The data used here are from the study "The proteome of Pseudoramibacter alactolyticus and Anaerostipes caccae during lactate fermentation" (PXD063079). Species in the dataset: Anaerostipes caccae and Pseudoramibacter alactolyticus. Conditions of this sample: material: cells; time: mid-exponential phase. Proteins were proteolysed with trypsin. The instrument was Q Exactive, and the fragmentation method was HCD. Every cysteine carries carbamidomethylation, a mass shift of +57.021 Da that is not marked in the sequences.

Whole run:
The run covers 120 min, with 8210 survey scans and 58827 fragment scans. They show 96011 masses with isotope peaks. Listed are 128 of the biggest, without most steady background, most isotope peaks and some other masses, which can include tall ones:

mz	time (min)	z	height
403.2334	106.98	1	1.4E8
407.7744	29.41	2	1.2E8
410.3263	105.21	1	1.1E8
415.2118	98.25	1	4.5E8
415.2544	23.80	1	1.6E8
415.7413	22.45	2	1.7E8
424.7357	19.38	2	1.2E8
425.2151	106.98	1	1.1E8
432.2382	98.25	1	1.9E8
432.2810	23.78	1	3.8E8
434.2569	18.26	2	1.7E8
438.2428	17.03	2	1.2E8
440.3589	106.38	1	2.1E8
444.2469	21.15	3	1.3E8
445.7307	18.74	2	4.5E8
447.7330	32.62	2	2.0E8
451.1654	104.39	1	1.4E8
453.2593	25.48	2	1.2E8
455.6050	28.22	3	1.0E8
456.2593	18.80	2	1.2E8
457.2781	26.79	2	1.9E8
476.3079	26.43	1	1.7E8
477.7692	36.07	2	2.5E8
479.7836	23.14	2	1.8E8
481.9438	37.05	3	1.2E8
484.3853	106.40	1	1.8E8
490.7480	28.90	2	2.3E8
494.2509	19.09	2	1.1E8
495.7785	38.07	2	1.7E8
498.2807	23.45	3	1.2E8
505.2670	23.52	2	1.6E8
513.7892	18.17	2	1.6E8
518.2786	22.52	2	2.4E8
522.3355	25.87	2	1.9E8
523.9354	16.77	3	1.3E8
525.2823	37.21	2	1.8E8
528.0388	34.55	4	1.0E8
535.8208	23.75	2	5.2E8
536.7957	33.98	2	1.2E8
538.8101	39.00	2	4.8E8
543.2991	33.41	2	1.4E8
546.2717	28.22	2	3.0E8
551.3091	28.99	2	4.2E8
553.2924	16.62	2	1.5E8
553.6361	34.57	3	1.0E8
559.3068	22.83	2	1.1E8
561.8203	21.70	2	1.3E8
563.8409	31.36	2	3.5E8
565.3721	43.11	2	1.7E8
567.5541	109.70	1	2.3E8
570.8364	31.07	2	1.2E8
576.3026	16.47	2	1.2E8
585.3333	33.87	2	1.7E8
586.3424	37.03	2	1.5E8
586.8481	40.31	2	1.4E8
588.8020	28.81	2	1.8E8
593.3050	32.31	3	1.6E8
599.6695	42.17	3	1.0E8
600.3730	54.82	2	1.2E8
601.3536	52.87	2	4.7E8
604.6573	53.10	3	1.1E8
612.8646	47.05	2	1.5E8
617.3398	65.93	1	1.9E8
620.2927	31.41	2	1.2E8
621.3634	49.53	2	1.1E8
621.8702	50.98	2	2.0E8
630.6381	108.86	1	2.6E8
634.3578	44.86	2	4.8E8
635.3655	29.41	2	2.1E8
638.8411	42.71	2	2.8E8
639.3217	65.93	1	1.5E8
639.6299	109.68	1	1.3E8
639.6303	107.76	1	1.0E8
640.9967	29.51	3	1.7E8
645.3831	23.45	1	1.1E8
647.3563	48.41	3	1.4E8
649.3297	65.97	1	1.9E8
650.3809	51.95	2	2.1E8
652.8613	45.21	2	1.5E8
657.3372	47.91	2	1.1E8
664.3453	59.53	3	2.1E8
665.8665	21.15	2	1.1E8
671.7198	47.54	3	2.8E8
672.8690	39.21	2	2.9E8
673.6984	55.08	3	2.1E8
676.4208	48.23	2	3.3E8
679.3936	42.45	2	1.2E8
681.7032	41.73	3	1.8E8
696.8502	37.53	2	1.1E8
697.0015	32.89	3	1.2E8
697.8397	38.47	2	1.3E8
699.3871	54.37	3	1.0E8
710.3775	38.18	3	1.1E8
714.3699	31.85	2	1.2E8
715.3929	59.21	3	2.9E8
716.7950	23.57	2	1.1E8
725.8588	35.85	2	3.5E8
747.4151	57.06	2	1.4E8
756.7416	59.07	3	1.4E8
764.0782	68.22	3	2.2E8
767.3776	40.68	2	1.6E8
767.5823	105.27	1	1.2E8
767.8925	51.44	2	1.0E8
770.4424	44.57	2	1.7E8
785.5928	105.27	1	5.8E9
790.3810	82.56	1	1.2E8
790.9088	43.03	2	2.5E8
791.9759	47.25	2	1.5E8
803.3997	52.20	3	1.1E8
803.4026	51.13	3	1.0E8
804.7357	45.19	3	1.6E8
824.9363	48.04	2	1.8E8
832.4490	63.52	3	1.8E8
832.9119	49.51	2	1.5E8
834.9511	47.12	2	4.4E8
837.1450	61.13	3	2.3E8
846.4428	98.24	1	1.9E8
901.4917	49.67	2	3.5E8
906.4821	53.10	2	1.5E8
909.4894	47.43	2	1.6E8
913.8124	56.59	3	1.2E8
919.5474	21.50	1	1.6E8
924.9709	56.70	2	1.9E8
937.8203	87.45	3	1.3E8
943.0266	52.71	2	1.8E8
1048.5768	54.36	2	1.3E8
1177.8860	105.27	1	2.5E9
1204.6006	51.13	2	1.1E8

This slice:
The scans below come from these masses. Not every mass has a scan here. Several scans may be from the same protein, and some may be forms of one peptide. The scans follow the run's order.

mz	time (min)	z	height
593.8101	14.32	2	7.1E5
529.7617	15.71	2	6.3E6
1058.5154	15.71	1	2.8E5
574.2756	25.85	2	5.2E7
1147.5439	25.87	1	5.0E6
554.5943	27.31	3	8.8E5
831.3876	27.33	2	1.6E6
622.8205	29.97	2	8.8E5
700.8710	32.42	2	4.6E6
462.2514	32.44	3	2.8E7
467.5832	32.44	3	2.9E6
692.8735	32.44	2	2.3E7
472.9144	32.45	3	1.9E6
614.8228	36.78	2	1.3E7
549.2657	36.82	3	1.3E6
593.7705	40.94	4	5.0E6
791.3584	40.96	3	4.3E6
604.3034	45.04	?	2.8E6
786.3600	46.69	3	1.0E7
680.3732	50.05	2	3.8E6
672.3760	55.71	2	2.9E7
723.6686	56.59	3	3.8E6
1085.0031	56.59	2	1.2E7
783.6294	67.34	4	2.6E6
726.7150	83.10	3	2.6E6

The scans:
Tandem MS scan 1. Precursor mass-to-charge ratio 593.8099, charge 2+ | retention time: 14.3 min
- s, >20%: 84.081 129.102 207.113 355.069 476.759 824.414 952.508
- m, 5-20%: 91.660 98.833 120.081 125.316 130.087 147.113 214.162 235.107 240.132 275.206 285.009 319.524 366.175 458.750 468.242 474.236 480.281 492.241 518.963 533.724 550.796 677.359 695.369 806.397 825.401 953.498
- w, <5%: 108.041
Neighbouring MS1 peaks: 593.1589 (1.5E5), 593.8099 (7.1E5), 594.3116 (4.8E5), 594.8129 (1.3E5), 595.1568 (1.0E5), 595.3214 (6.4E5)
Ranked matches:
#1 SFKEEYQKK (very high)
Source protein: Butyryl-CoA:acetate CoA-transferase (ANACAC_01149, B0MC58, Anaerostipes caccae)
Matched peaks: 147.113 is y1, 275.206 is y2, 695.369 is y5, 824.414 is y6, 952.508 is y7, 476.759 is y7++, 235.107 is b2, 492.241 is b4, 129.102 is y1-H2O, 130.087 is y1-NH3, 677.359 is y5-H2O, 806.397 is y6-H2O, 468.242 is y7-NH3++, 474.236 is b4-H2O, 207.113 is a2, 84.081 is Imm-K-NH3, 120.081 is Imm-F

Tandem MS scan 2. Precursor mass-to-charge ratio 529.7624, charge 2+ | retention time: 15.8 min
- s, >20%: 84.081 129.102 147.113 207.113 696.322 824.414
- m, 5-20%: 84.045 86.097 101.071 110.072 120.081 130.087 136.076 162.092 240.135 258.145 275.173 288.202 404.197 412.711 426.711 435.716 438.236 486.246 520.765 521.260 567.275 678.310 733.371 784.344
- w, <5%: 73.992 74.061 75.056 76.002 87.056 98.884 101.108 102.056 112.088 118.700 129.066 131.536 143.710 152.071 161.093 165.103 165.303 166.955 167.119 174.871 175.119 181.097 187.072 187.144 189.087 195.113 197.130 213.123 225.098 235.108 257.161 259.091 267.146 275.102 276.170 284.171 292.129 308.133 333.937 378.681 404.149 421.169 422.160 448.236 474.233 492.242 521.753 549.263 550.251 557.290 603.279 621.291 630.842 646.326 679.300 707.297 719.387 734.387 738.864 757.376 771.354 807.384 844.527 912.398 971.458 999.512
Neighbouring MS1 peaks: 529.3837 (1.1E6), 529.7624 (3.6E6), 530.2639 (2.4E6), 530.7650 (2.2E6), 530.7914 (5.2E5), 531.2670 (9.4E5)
Against scan 1, this peptide measures about 128.10 Da lighter. The peaks in common include scan 1's b2, b4 and y1. Moved by the same mass, divided by the ion's charge: that scan's y5 to 567.275 (y4 here), y6 to 696.322 (y5 here), y7 to 824.414 (y6 here), y7++ to 412.711 (y6++ here).
Ranked matches:
#1 SFKEEYQK (very high)
Source protein: Butyryl-CoA:acetate CoA-transferase (ANACAC_01149, B0MC58, Anaerostipes caccae)
Matched peaks: 147.113 is y1, 275.173 is y2, 438.236 is y3, 567.275 is y4, 696.322 is y5, 824.414 is y6, 412.711 is y6++, 486.246 is y7++, 235.108 is b2, 492.242 is b4, 621.291 is b5, 784.344 is b6, 912.398 is b7, 129.102 is y1-H2O, 130.087 is y1-NH3, 257.161 is y2-H2O, 258.145 is y2-NH3, 549.263 is y4-H2O, 550.251 is y4-NH3, 678.310 is y5-H2O, 679.300 is y5-NH3, 807.384 is y6-NH3, 404.197 is y6-NH3++, 474.233 is b4-H2O, 603.279 is b5-H2O, 207.113 is a2, 520.765 is prec-H2O++, 259.091 is internal EE, 276.170 is internal FK, 292.129 is internal YQ, 421.169 is internal EYQ, 84.045 is Imm-E-H2O, 84.081 is Imm-K-NH3, 101.071 is Imm-Q, 101.108 is Imm-K, 102.056 is Imm-E, 120.081 is Imm-F, 136.076 is Imm-Y

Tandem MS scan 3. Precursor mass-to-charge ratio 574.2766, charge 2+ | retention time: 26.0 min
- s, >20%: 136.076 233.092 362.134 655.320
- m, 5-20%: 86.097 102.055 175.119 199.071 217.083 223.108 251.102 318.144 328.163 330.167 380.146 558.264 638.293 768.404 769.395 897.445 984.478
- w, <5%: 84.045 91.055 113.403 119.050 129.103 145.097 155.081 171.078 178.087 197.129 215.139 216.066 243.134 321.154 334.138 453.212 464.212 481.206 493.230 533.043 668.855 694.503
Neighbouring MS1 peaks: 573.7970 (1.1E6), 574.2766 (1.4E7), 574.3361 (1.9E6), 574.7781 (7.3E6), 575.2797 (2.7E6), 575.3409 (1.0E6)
Ranked matches:
#1 YSELPGYYR (very high)
Source protein: Butyryl-CoA:acetate CoA-transferase (ANACAC_01149, B0MC58, Anaerostipes caccae)
Matched peaks: 175.119 is y1, 558.264 is y4, 655.320 is y5, 328.163 is y5++, 768.404 is y6, 897.445 is y7, 984.478 is y8, 251.102 is b2, 380.146 is b3, 493.230 is b4, 321.154 is y2-NH3, 638.293 is y5-NH3, 233.092 is b2-H2O, 362.134 is b3-H2O, 223.108 is a2, 155.081 is internal PG, 199.071 is internal SE-H2O, 215.139 is internal EL-CO, 217.083 is internal SE, 243.134 is internal EL, 318.144 is internal PGY, 330.167 is internal SEL, 481.206 is internal PGYY, 84.045 is Imm-E-H2O, 86.097 is Imm-L/I, 102.055 is Imm-E, 136.076 is Imm-Y

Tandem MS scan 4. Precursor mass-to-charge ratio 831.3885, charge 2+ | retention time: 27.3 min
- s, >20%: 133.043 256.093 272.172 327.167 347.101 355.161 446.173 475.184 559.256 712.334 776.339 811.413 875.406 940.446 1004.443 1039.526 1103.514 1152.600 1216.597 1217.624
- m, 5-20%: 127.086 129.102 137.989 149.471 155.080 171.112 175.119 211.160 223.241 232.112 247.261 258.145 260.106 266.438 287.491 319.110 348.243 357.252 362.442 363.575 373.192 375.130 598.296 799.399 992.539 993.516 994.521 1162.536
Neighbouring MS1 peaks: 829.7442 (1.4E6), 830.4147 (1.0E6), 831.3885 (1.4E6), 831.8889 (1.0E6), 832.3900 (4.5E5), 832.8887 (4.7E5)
Ranked matches:
#1 ADCVIVEVNENM(ox)PR (very high)
Source protein: Butyryl-CoA:acetate CoA-transferase (ANACAC_01149, B0MC58, Anaerostipes caccae)
Matched peaks: 175.119 is y1, 272.172 is y2, 776.339 is y6, 875.406 is y7, 1004.443 is y8, 1103.514 is y9, 1216.597 is y10, 347.101 is b3, 446.173 is b4, 559.256 is b5, 598.296 is y5-CH4SO, 712.334 is y6-CH4SO, 940.446 is y8-CH4SO, 1152.600 is y10-CH4SO, 319.110 is a3, 373.192 is internal CVI, 133.043 is Imm-C(cam)

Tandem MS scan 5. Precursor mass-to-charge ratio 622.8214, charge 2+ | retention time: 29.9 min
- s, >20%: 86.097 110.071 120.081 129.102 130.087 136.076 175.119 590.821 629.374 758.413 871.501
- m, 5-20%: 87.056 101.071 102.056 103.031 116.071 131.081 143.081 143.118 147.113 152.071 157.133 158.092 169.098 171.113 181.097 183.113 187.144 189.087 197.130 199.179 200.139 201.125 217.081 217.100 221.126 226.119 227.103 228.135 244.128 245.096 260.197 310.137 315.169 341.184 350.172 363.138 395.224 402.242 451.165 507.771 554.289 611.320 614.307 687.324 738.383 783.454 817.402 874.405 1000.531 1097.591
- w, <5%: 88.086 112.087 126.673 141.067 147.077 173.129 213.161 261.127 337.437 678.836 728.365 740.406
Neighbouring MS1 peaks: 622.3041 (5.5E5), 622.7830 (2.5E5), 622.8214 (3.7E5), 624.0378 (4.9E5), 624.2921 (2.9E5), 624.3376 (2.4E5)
Ranked matches:
#1 M(ox)PELENINIR (very high)
Source protein: Butyryl-CoA:acetate CoA-transferase (ANACAC_01149, B0MC58, Anaerostipes caccae)
Matched peaks: 175.119 is y1, 402.242 is y3, 629.374 is y5, 758.413 is y6, 871.501 is y7, 1000.531 is y8, 1097.591 is y9, 245.096 is b2, 158.092 is y1-NH3, 740.406 is y6-H2O, 181.097 is b2-CH4SO, 310.137 is b3-CH4SO, 217.100 is a2, 590.821 is prec-CH4SO++, 614.307 is prec-NH3++, 86.097 is Imm-L/I, 87.056 is Imm-N, 102.056 is Imm-E, 112.087 is Imm-R-NH3

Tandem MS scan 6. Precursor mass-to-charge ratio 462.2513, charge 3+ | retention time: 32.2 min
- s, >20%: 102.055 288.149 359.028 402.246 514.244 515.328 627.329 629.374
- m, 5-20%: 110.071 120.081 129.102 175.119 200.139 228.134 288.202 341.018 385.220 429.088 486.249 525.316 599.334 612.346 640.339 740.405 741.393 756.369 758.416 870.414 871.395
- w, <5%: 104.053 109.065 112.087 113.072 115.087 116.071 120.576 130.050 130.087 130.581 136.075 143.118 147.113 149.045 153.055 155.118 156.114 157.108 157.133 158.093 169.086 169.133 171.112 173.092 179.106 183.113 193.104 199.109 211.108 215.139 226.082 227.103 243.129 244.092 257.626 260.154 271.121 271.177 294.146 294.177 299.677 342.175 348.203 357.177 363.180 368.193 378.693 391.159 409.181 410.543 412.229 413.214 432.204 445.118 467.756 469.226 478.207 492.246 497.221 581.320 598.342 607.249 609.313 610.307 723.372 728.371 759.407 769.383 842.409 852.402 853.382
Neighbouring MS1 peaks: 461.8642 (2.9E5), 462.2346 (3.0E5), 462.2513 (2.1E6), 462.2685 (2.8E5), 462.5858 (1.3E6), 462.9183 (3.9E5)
Compared with scan 5, the neutral mass is about 140.10 Da heavier. The peaks in common include that scan's y1, y3, y5 and y6.
Ranked matches:
#1 RMPELENINIR (very high)
Source protein: Butyryl-CoA:acetate CoA-transferase (ANACAC_01149, B0MC58, Anaerostipes caccae)
Matched peaks: 175.119 is y1, 288.202 is y2, 402.246 is y3, 515.328 is y4, 629.374 is y5, 758.416 is y6, 288.149 is b2, 193.104 is b3++, 514.244 is b4, 257.626 is b4++, 627.329 is b5, 756.369 is b6, 378.693 is b6++, 870.414 is b7, 157.108 is y1-H2O, 158.093 is y1-NH3, 271.177 is y2-NH3, 385.220 is y3-NH3, 612.346 is y5-NH3, 740.405 is y6-H2O, 741.393 is y6-NH3, 271.121 is b2-NH3, 497.221 is b4-NH3, 609.313 is b5-H2O, 610.307 is b5-NH3, 852.402 is b7-H2O, 853.382 is b7-NH3, 260.154 is a2, 486.249 is a4, 599.334 is a5, 728.371 is a6, 199.109 is internal PE-CO, 200.139 is internal NI-CO, 226.082 is internal EN-H2O, 227.103 is internal PE, 228.134 is internal NI, 244.092 is internal EN, 342.175 is internal NIN, 357.177 is internal LEN, 469.226 is internal PELE, 102.055 is Imm-E, 104.053 is Imm-M, 112.087 is Imm-R-NH3

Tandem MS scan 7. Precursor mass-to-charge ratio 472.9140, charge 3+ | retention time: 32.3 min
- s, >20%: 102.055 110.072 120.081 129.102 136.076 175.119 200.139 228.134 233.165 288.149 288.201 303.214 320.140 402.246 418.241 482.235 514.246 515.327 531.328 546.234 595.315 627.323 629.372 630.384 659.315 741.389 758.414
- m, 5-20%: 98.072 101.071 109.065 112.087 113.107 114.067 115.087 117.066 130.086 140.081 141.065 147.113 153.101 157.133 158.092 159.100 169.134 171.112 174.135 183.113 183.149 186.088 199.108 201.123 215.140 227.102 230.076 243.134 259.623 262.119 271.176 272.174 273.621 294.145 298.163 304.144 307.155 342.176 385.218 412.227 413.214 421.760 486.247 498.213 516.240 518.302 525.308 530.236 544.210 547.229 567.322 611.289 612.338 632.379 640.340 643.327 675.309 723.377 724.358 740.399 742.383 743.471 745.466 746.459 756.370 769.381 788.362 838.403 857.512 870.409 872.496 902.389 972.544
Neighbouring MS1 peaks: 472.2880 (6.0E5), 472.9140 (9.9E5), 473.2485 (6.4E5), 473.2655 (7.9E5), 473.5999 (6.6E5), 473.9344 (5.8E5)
Compared with scan 6, the neutral mass is about 31.99 Da heavier. The peaks in common include that scan's y1, y2, y3, y4, y5 and y6. Shifted by that mass, divided by the ion's charge: that scan's b2 to 320.140, b4 to 546.234, b4++ to 273.621, b5 to 659.315, b6 to 788.362.
Ranked matches:
#1 RM(diox)PELENINIR (moderate)
Source protein: Butyryl-CoA:acetate CoA-transferase (ANACAC_01149, B0MC58, Anaerostipes caccae), if the peptide is right
Matched peaks: 175.119 is y1, 288.201 is y2, 402.246 is y3, 515.327 is y4, 629.372 is y5, 758.414 is y6, 320.140 is b2, 546.234 is b4, 273.621 is b4++, 659.315 is b5, 788.362 is b6, 158.092 is y1-NH3, 271.176 is y2-NH3, 385.218 is y3-NH3, 612.338 is y5-NH3, 740.399 is y6-H2O, 741.389 is y6-NH3, 342.176 is internal NIN, 102.055 is Imm-E, 112.087 is Imm-R-NH3

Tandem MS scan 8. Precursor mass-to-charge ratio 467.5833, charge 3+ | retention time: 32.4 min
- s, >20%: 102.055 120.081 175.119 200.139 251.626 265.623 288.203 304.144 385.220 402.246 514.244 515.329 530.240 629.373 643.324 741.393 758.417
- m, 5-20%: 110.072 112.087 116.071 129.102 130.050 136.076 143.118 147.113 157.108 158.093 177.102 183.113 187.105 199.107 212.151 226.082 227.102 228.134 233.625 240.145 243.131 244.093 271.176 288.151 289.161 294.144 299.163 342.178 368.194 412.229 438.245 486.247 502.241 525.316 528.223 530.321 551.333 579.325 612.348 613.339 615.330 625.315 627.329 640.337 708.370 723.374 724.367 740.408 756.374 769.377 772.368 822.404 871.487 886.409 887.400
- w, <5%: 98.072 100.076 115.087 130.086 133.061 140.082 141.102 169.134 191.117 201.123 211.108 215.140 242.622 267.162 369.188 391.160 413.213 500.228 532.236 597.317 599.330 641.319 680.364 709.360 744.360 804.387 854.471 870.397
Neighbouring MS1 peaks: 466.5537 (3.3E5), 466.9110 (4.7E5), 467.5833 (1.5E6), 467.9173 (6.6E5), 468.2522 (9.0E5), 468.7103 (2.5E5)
Compared with scan 6, this peptide measures about 16.00 Da heavier. Recurring here: scan 6's y1, y2, y3, y4, y5 and y6. Moved by the same mass, divided by the ion's charge: that scan's b2 to 304.144, b4 to 530.240, b4++ to 265.623, b5 to 643.324, b6 to 772.368.
Ranked matches:
#1 RM(ox)PELENINIR (very high)
Source protein: Butyryl-CoA:acetate CoA-transferase (ANACAC_01149, B0MC58, Anaerostipes caccae)
Matched peaks: 175.119 is y1, 288.203 is y2, 402.246 is y3, 515.329 is y4, 629.373 is y5, 758.417 is y6, 304.144 is b2, 530.240 is b4, 265.623 is b4++, 643.324 is b5, 772.368 is b6, 886.409 is b7, 157.108 is y1-H2O, 158.093 is y1-NH3, 271.176 is y2-NH3, 385.220 is y3-NH3, 612.348 is y5-NH3, 740.408 is y6-H2O, 741.393 is y6-NH3, 854.471 is y7-NH3, 240.145 is b2-CH4SO, 579.325 is b5-CH4SO, 625.315 is b5-H2O, 708.370 is b6-CH4SO, 502.241 is a4, 615.330 is a5, 199.107 is internal PE-CO, 200.139 is internal NI-CO, 226.082 is internal EN-H2O, 227.102 is internal PE, 228.134 is internal NI, 244.093 is internal EN, 342.178 is internal NIN, 102.055 is Imm-E, 112.087 is Imm-R-NH3

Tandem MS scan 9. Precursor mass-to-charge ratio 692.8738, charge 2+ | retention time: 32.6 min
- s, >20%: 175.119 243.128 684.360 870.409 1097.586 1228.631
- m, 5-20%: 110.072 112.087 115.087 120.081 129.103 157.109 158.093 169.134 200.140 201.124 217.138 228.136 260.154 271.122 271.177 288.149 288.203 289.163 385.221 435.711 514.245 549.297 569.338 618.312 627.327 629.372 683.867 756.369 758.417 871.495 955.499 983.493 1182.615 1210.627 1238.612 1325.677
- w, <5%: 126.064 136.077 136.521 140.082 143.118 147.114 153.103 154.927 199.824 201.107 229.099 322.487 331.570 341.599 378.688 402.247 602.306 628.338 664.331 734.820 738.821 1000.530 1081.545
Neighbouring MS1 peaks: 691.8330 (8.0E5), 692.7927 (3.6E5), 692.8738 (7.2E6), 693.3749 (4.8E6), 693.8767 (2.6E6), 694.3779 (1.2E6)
The same neutral mass as scan 6, at another charge and at about the same time. The peaks in common include scan 6's b6, b6++, b7, y1, y2, y3, y5 and y6.
Ranked matches:
#1 RMPELENINIR (very high)
Source protein: Butyryl-CoA:acetate CoA-transferase (ANACAC_01149, B0MC58, Anaerostipes caccae)
Matched peaks: 175.119 is y1, 288.203 is y2, 402.247 is y3, 629.372 is y5, 758.417 is y6, 871.495 is y7, 1000.530 is y8, 1097.586 is y9, 549.297 is y9++, 1228.631 is y10, 288.149 is b2, 514.245 is b4, 627.327 is b5, 756.369 is b6, 378.688 is b6++, 870.409 is b7, 435.711 is b7++, 983.493 is b8, 1210.627 is b10, 157.109 is y1-H2O, 158.093 is y1-NH3, 271.177 is y2-NH3, 385.221 is y3-NH3, 271.122 is b2-NH3, 260.154 is a2, 955.499 is a8, 683.867 is prec-H2O++, 684.360 is prec-NH3++, 201.107 is internal MP-CO, 229.099 is internal MP, 112.087 is Imm-R-NH3

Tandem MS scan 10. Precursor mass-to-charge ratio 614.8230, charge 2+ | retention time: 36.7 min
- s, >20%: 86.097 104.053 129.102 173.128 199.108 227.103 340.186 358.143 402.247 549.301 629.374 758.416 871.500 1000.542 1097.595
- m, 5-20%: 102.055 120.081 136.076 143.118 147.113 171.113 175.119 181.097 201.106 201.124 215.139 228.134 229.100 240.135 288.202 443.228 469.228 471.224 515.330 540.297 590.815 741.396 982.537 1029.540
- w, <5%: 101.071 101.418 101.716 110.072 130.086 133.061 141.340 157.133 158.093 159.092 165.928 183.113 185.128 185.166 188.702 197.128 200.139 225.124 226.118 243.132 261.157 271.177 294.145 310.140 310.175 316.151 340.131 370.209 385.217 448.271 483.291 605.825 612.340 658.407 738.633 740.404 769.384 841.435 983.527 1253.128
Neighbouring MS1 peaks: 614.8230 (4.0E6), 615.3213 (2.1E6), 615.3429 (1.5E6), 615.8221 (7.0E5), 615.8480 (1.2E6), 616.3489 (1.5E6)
Relative to scan 5, this peptide measures about 16.00 Da lighter. The peaks in common include that scan's y1, y3, y5, y6, y7, y8 and y9. Shifted by that mass: scan 5's b2 to 229.100.
Ranked matches:
#1 MPELENINIR (very high)
Source protein: Butyryl-CoA:acetate CoA-transferase (ANACAC_01149, B0MC58, Anaerostipes caccae)
Matched peaks: 175.119 is y1, 288.202 is y2, 402.247 is y3, 515.330 is y4, 629.374 is y5, 758.416 is y6, 871.500 is y7, 1000.542 is y8, 1097.595 is y9, 549.301 is y9++, 229.100 is b2, 358.143 is b3, 471.224 is b4, 158.093 is y1-NH3, 271.177 is y2-NH3, 385.217 is y3-NH3, 612.340 is y5-NH3, 740.404 is y6-H2O, 741.396 is y6-NH3, 982.537 is y8-H2O, 540.297 is y9-H2O++, 340.131 is b3-H2O, 201.106 is a2, 199.108 is internal PE-CO, 200.139 is internal NI-CO, 215.139 is internal EL-CO, 225.124 is internal EL-H2O, 227.103 is internal PE, 228.134 is internal NI, 243.132 is internal EL, 340.186 is internal PEL, 469.228 is internal PELE, 86.097 is Imm-L/I, 102.055 is Imm-E, 104.053 is Imm-M

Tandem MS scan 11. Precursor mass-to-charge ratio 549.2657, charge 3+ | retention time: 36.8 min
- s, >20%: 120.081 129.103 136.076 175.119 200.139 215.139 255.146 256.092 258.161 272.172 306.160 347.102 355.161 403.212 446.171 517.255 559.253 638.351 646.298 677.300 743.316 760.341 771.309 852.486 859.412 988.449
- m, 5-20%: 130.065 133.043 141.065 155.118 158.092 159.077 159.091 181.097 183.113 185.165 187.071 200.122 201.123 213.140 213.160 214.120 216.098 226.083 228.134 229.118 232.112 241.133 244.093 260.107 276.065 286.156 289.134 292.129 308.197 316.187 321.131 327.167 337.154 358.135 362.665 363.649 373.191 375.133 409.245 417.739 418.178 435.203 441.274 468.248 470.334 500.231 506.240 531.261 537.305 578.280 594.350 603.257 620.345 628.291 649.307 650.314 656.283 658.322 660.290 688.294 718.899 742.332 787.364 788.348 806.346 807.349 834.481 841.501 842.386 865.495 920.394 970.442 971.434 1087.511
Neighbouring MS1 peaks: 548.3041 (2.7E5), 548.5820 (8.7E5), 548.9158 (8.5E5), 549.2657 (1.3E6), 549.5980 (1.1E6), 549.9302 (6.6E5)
Relative to scan 4, this peptide measures about 15.99 Da lighter. Shared peaks include that scan's b3, b4, b5, y1 and y2. Moved by the same mass: that scan's y6 to 760.341, y7 to 859.412, y8 to 988.449, y9 to 1087.511.
Ranked matches:
#1 ADCVIVEVNENMPR (high)
Source protein: Butyryl-CoA:acetate CoA-transferase (ANACAC_01149, B0MC58, Anaerostipes caccae)
Matched peaks: 175.119 is y1, 272.172 is y2, 403.212 is y3, 517.255 is y4, 646.298 is y5, 760.341 is y6, 859.412 is y7, 988.449 is y8, 1087.511 is y9, 187.071 is b2, 347.102 is b3, 446.171 is b4, 559.253 is b5, 658.322 is b6, 787.364 is b7, 158.092 is y1-NH3, 255.146 is y2-NH3, 500.231 is y4-NH3, 628.291 is y5-H2O, 742.332 is y6-H2O, 743.316 is y6-NH3, 842.386 is y7-NH3, 970.442 is y8-H2O, 971.434 is y8-NH3, 159.077 is a2, 418.178 is a4, 531.261 is a5, 358.135 is internal NEN, 373.191 is internal CVI, 375.133 is internal DCV, 441.274 is internal VIVE, 133.043 is Imm-C(cam)
Likely interfering peptide: WVYQFNEGNAEMR [z=3] - 286.156 is b2, 306.160 is y2, 435.203 is y3, 506.240 is y4, 677.300 is y6, 806.346 is y7, 920.394 is y8

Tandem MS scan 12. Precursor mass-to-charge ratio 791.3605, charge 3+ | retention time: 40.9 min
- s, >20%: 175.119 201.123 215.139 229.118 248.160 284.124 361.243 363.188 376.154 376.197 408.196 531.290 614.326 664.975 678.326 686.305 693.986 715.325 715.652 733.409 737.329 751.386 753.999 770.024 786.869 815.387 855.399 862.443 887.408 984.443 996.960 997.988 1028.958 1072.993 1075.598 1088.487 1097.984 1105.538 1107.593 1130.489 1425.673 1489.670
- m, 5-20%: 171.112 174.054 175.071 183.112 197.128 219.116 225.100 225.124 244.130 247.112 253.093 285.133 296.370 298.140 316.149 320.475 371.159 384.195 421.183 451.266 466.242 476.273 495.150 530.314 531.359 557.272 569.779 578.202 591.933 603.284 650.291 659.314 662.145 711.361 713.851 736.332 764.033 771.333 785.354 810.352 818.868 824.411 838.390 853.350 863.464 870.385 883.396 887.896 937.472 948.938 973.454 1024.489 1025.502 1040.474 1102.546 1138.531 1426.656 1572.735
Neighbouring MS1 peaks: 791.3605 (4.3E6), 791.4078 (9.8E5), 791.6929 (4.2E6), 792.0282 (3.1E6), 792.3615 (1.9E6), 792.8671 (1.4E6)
Ranked matches:
#1 IDSPADHFTWNSWHM(ox)GGLER (very high)
Source protein: Butyryl-CoA:acetate CoA-transferase (ANACAC_01149, B0MC58, Anaerostipes caccae)
Matched peaks: 175.119 is y1, 531.290 is y5, 678.326 is y6, 815.387 is y7, 408.196 is y7++, 1088.487 is y9, 1489.670 is y12, 818.868 is y13++, 887.408 is y14++, 1028.958 is y17++, 229.118 is b2, 316.149 is b3, 736.332 is b7, 883.396 is b8, 984.443 is b9, 686.305 is b12++, 614.326 is y6-CH4SO, 751.386 is y7-CH4SO, 376.197 is y7-CH4SO++, 937.472 is y8-CH4SO, 1425.673 is y12-CH4SO, 1572.735 is y13-CH4SO, 786.869 is y13-CH4SO++, 810.352 is y13-NH3++, 996.960 is y17-CH4SO++, 298.140 is b3-H2O, 201.123 is a2, 855.399 is a8, 770.024 is prec-CH4SO+++, 785.354 is prec-H2O+++, 284.124 is internal PAD, 371.159 is internal DSPA, 421.183 is internal PADH

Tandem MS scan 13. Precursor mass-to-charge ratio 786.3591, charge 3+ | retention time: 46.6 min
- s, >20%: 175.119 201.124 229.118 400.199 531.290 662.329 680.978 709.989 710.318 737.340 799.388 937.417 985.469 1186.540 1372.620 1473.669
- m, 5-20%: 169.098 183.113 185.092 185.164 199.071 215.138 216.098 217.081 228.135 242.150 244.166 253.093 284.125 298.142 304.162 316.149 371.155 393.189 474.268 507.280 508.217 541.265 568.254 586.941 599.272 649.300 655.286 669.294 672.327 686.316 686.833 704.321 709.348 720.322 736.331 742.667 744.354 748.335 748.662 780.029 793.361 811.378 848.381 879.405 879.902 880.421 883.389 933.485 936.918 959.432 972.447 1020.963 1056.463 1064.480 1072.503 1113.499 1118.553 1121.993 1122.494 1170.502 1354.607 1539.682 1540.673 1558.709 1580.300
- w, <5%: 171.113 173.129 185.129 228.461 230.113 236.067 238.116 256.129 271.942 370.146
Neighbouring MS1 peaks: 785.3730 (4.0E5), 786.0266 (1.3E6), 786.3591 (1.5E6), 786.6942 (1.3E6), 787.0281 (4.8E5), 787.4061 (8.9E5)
Ranked matches:
#1 IDSPADHFTWNSWHMGGLER via the M+1 peak (very high)
Source protein: Butyryl-CoA:acetate CoA-transferase (ANACAC_01149, B0MC58, Anaerostipes caccae)
Matched peaks: 175.119 is y1, 304.162 is y2, 474.268 is y4, 531.290 is y5, 662.329 is y6, 799.388 is y7, 400.199 is y7++, 985.469 is y8, 1072.503 is y9, 1186.540 is y10, 1372.620 is y11, 1473.669 is y12, 737.340 is y12++, 879.405 is y14++, 936.918 is y15++, 972.447 is y16++, 1020.963 is y17++, 680.978 is y17+++, 1064.480 is y18++, 709.989 is y18+++, 1121.993 is y19++, 748.335 is y19+++, 229.118 is b2, 316.149 is b3, 599.272 is b6, 736.331 is b7, 883.389 is b8, 1354.607 is y11-H2O, 298.142 is b3-H2O, 1539.682 is b13-H2O, 201.124 is a2, 780.029 is prec-H2O+++, 169.098 is internal PA, 171.113 is internal GL, 185.092 is internal SP, 228.135 is internal GGL, 253.093 is internal DH, 256.129 is internal SPA, 284.125 is internal PAD, 371.155 is internal DSPA, 568.254 is internal PADHF, 710.318 is y18+++ M+1, 879.902 is y14++ M+1, 937.417 is y15++ M+1, 1122.494 is y19++ M+1, 1540.673 is b13-H2O M+1

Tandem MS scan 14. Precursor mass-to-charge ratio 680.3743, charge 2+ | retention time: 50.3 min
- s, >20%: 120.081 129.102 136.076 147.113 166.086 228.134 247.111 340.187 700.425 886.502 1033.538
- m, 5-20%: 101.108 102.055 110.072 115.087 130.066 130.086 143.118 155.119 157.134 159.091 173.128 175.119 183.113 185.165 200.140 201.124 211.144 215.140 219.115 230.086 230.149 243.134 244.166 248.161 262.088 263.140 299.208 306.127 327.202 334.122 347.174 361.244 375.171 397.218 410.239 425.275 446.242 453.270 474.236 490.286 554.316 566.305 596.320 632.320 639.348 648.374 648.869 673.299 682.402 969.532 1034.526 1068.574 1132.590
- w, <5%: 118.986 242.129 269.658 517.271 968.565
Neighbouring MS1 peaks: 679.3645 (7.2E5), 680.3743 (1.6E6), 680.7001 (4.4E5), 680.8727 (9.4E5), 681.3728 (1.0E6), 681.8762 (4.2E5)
Ranked matches:
#1 GGIVM(ox)WPLEITK (very high)
Source protein: Butyryl-CoA:acetate CoA-transferase (ANACAC_01149, B0MC58, Anaerostipes caccae)
Matched peaks: 147.113 is y1, 248.161 is y2, 361.244 is y3, 490.286 is y4, 700.425 is y6, 886.502 is y7, 1033.538 is y8, 517.271 is y8++, 228.134 is b3, 327.202 is b4, 474.236 is b5, 129.102 is y1-H2O, 130.086 is y1-NH3, 230.149 is y2-H2O, 410.239 is b5-CH4SO, 596.320 is b6-CH4SO, 200.140 is a3, 299.208 is a4, 446.242 is a5, 648.374 is prec-CH4SO++, 211.144 is internal PL, 215.140 is internal IT, 219.115 is internal VM(ox)-CO, 243.134 is internal LE, 247.111 is internal VM(ox), 306.127 is internal M(ox)W-CO, 334.122 is internal M(ox)W, 340.187 is internal PLE, 453.270 is internal PLEI, 554.316 is internal PLEIT, 101.108 is Imm-K, 102.055 is Imm-E, 159.091 is Imm-W

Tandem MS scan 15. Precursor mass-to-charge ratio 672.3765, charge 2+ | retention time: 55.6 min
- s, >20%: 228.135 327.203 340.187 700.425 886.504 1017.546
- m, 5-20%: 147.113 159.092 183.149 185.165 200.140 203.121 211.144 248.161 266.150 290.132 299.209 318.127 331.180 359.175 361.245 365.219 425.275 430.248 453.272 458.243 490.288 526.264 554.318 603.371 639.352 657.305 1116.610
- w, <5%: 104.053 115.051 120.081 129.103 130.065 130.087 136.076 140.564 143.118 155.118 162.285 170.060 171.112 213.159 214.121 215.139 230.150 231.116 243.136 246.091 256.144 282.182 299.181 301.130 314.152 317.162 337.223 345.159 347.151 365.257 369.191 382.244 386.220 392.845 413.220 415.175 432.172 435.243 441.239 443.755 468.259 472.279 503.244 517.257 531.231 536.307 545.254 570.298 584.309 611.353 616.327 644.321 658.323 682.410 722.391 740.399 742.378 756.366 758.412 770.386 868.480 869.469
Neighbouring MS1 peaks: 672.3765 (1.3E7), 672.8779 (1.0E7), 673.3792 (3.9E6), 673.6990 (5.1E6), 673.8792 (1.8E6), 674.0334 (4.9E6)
Relative to scan 14, the neutral mass is about 16.00 Da lighter. Shared peaks include scan 14's b3, b4, y1, y2, y3, y4, y6 and y7. Shifted by that mass: scan 14's b5 to 458.243, y8 to 1017.546.
Ranked matches:
#1 GGIVMWPLEITK (very high)
Source protein: Butyryl-CoA:acetate CoA-transferase (ANACAC_01149, B0MC58, Anaerostipes caccae)
Matched peaks: 147.113 is y1, 248.161 is y2, 361.245 is y3, 490.288 is y4, 603.371 is y5, 700.425 is y6, 886.504 is y7, 443.755 is y7++, 1017.546 is y8, 1116.610 is y9, 115.051 is b2, 228.135 is b3, 327.203 is b4, 458.243 is b5, 644.321 is b6, 129.103 is y1-H2O, 130.087 is y1-NH3, 230.150 is y2-H2O, 472.279 is y4-H2O, 682.410 is y6-H2O, 435.243 is y7-NH3++, 200.140 is a3, 299.209 is a4, 430.248 is a5, 616.327 is a6, 143.118 is internal GI-CO, 171.112 is internal GI, 183.149 is internal PL-CO, 185.165 is internal IV-CO, 203.121 is internal VM-CO, 211.144 is internal PL, 213.159 is internal IV, 215.139 is internal IT, 231.116 is internal VM, 243.136 is internal LE, 290.132 is internal MW-CO, 318.127 is internal MW, 340.187 is internal PLE, 453.272 is internal PLEI, 526.264 is internal WPLE, 554.318 is internal PLEIT, 104.053 is Imm-M, 159.092 is Imm-W

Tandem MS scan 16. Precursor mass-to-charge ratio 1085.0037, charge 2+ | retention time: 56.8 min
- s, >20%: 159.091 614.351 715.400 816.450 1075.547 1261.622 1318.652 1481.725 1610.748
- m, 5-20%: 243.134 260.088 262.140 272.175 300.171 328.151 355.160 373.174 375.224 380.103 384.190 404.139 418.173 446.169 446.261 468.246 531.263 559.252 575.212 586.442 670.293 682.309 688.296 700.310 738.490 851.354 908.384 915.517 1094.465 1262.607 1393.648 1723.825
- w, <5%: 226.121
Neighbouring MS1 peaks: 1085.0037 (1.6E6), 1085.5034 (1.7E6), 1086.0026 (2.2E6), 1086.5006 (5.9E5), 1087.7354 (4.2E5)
Ranked matches:
#1 SGDWLEYGWCVTTPAALDK (very high)
Source protein: Butyryl-CoA:acetate CoA-transferase (ANACAC_01149, B0MC58, Anaerostipes caccae)
Matched peaks: 262.140 is y2, 375.224 is y3, 446.261 is y4, 614.351 is y6, 715.400 is y7, 816.450 is y8, 915.517 is y9, 1075.547 is y10, 1261.622 is y11, 1318.652 is y12, 1481.725 is y13, 1610.748 is y14, 1723.825 is y15, 260.088 is b3, 446.169 is b4, 559.252 is b5, 688.296 is b6, 851.354 is b7, 908.384 is b8, 1094.465 is b9, 670.293 is b6-H2O, 418.173 is a4, 243.134 is internal LE, 272.175 is internal WL-CO, 300.171 is internal WL, 404.139 is internal GWC, 468.246 is internal PAALD, 159.091 is Imm-W

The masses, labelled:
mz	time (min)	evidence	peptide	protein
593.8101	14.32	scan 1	SFKEEYQKK	ANACAC_01149
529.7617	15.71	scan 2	SFKEEYQK	ANACAC_01149
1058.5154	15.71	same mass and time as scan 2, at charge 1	SFKEEYQK	ANACAC_01149
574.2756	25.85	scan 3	YSELPGYYR	ANACAC_01149
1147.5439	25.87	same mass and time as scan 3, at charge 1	YSELPGYYR	ANACAC_01149
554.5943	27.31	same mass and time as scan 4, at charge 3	ADCVIVEVNENM(ox)PR	ANACAC_01149
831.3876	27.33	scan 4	ADCVIVEVNENM(ox)PR	ANACAC_01149
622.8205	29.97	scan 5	M(ox)PELENINIR	ANACAC_01149
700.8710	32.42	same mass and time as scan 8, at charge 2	RM(ox)PELENINIR	ANACAC_01149
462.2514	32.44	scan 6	RMPELENINIR	ANACAC_01149
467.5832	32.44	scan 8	RM(ox)PELENINIR	ANACAC_01149
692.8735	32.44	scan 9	RMPELENINIR	ANACAC_01149
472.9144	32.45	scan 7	RM(diox)PELENINIR (uncertain)	ANACAC_01149, if the peptide is right
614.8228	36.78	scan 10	MPELENINIR	ANACAC_01149
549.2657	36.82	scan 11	ADCVIVEVNENMPR	ANACAC_01149
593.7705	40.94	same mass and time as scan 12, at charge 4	IDSPADHFTWNSWHM(ox)GGLER	ANACAC_01149
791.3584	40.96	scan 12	IDSPADHFTWNSWHM(ox)GGLER	ANACAC_01149
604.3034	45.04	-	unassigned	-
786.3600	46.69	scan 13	IDSPADHFTWNSWHMGGLER via the M+1 peak	ANACAC_01149
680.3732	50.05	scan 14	GGIVM(ox)WPLEITK	ANACAC_01149
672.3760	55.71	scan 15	GGIVMWPLEITK	ANACAC_01149
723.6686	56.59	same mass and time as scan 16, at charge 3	SGDWLEYGWCVTTPAALDK	ANACAC_01149
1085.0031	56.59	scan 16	SGDWLEYGWCVTTPAALDK	ANACAC_01149
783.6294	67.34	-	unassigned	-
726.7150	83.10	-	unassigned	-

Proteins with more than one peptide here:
- Scans 1, 2, 3, 4, 5, 6, 8, 9, 10, 11, 12, 13, 14, 15 and 16: 9 peptides of Butyryl-CoA:acetate CoA-transferase (ANACAC_01149, B0MC58, Anaerostipes caccae). These scans cover residues 2-10, 23-41, 46-88, 103-111 and 149-162 of its 446 residues. Scan 7 may belong here too.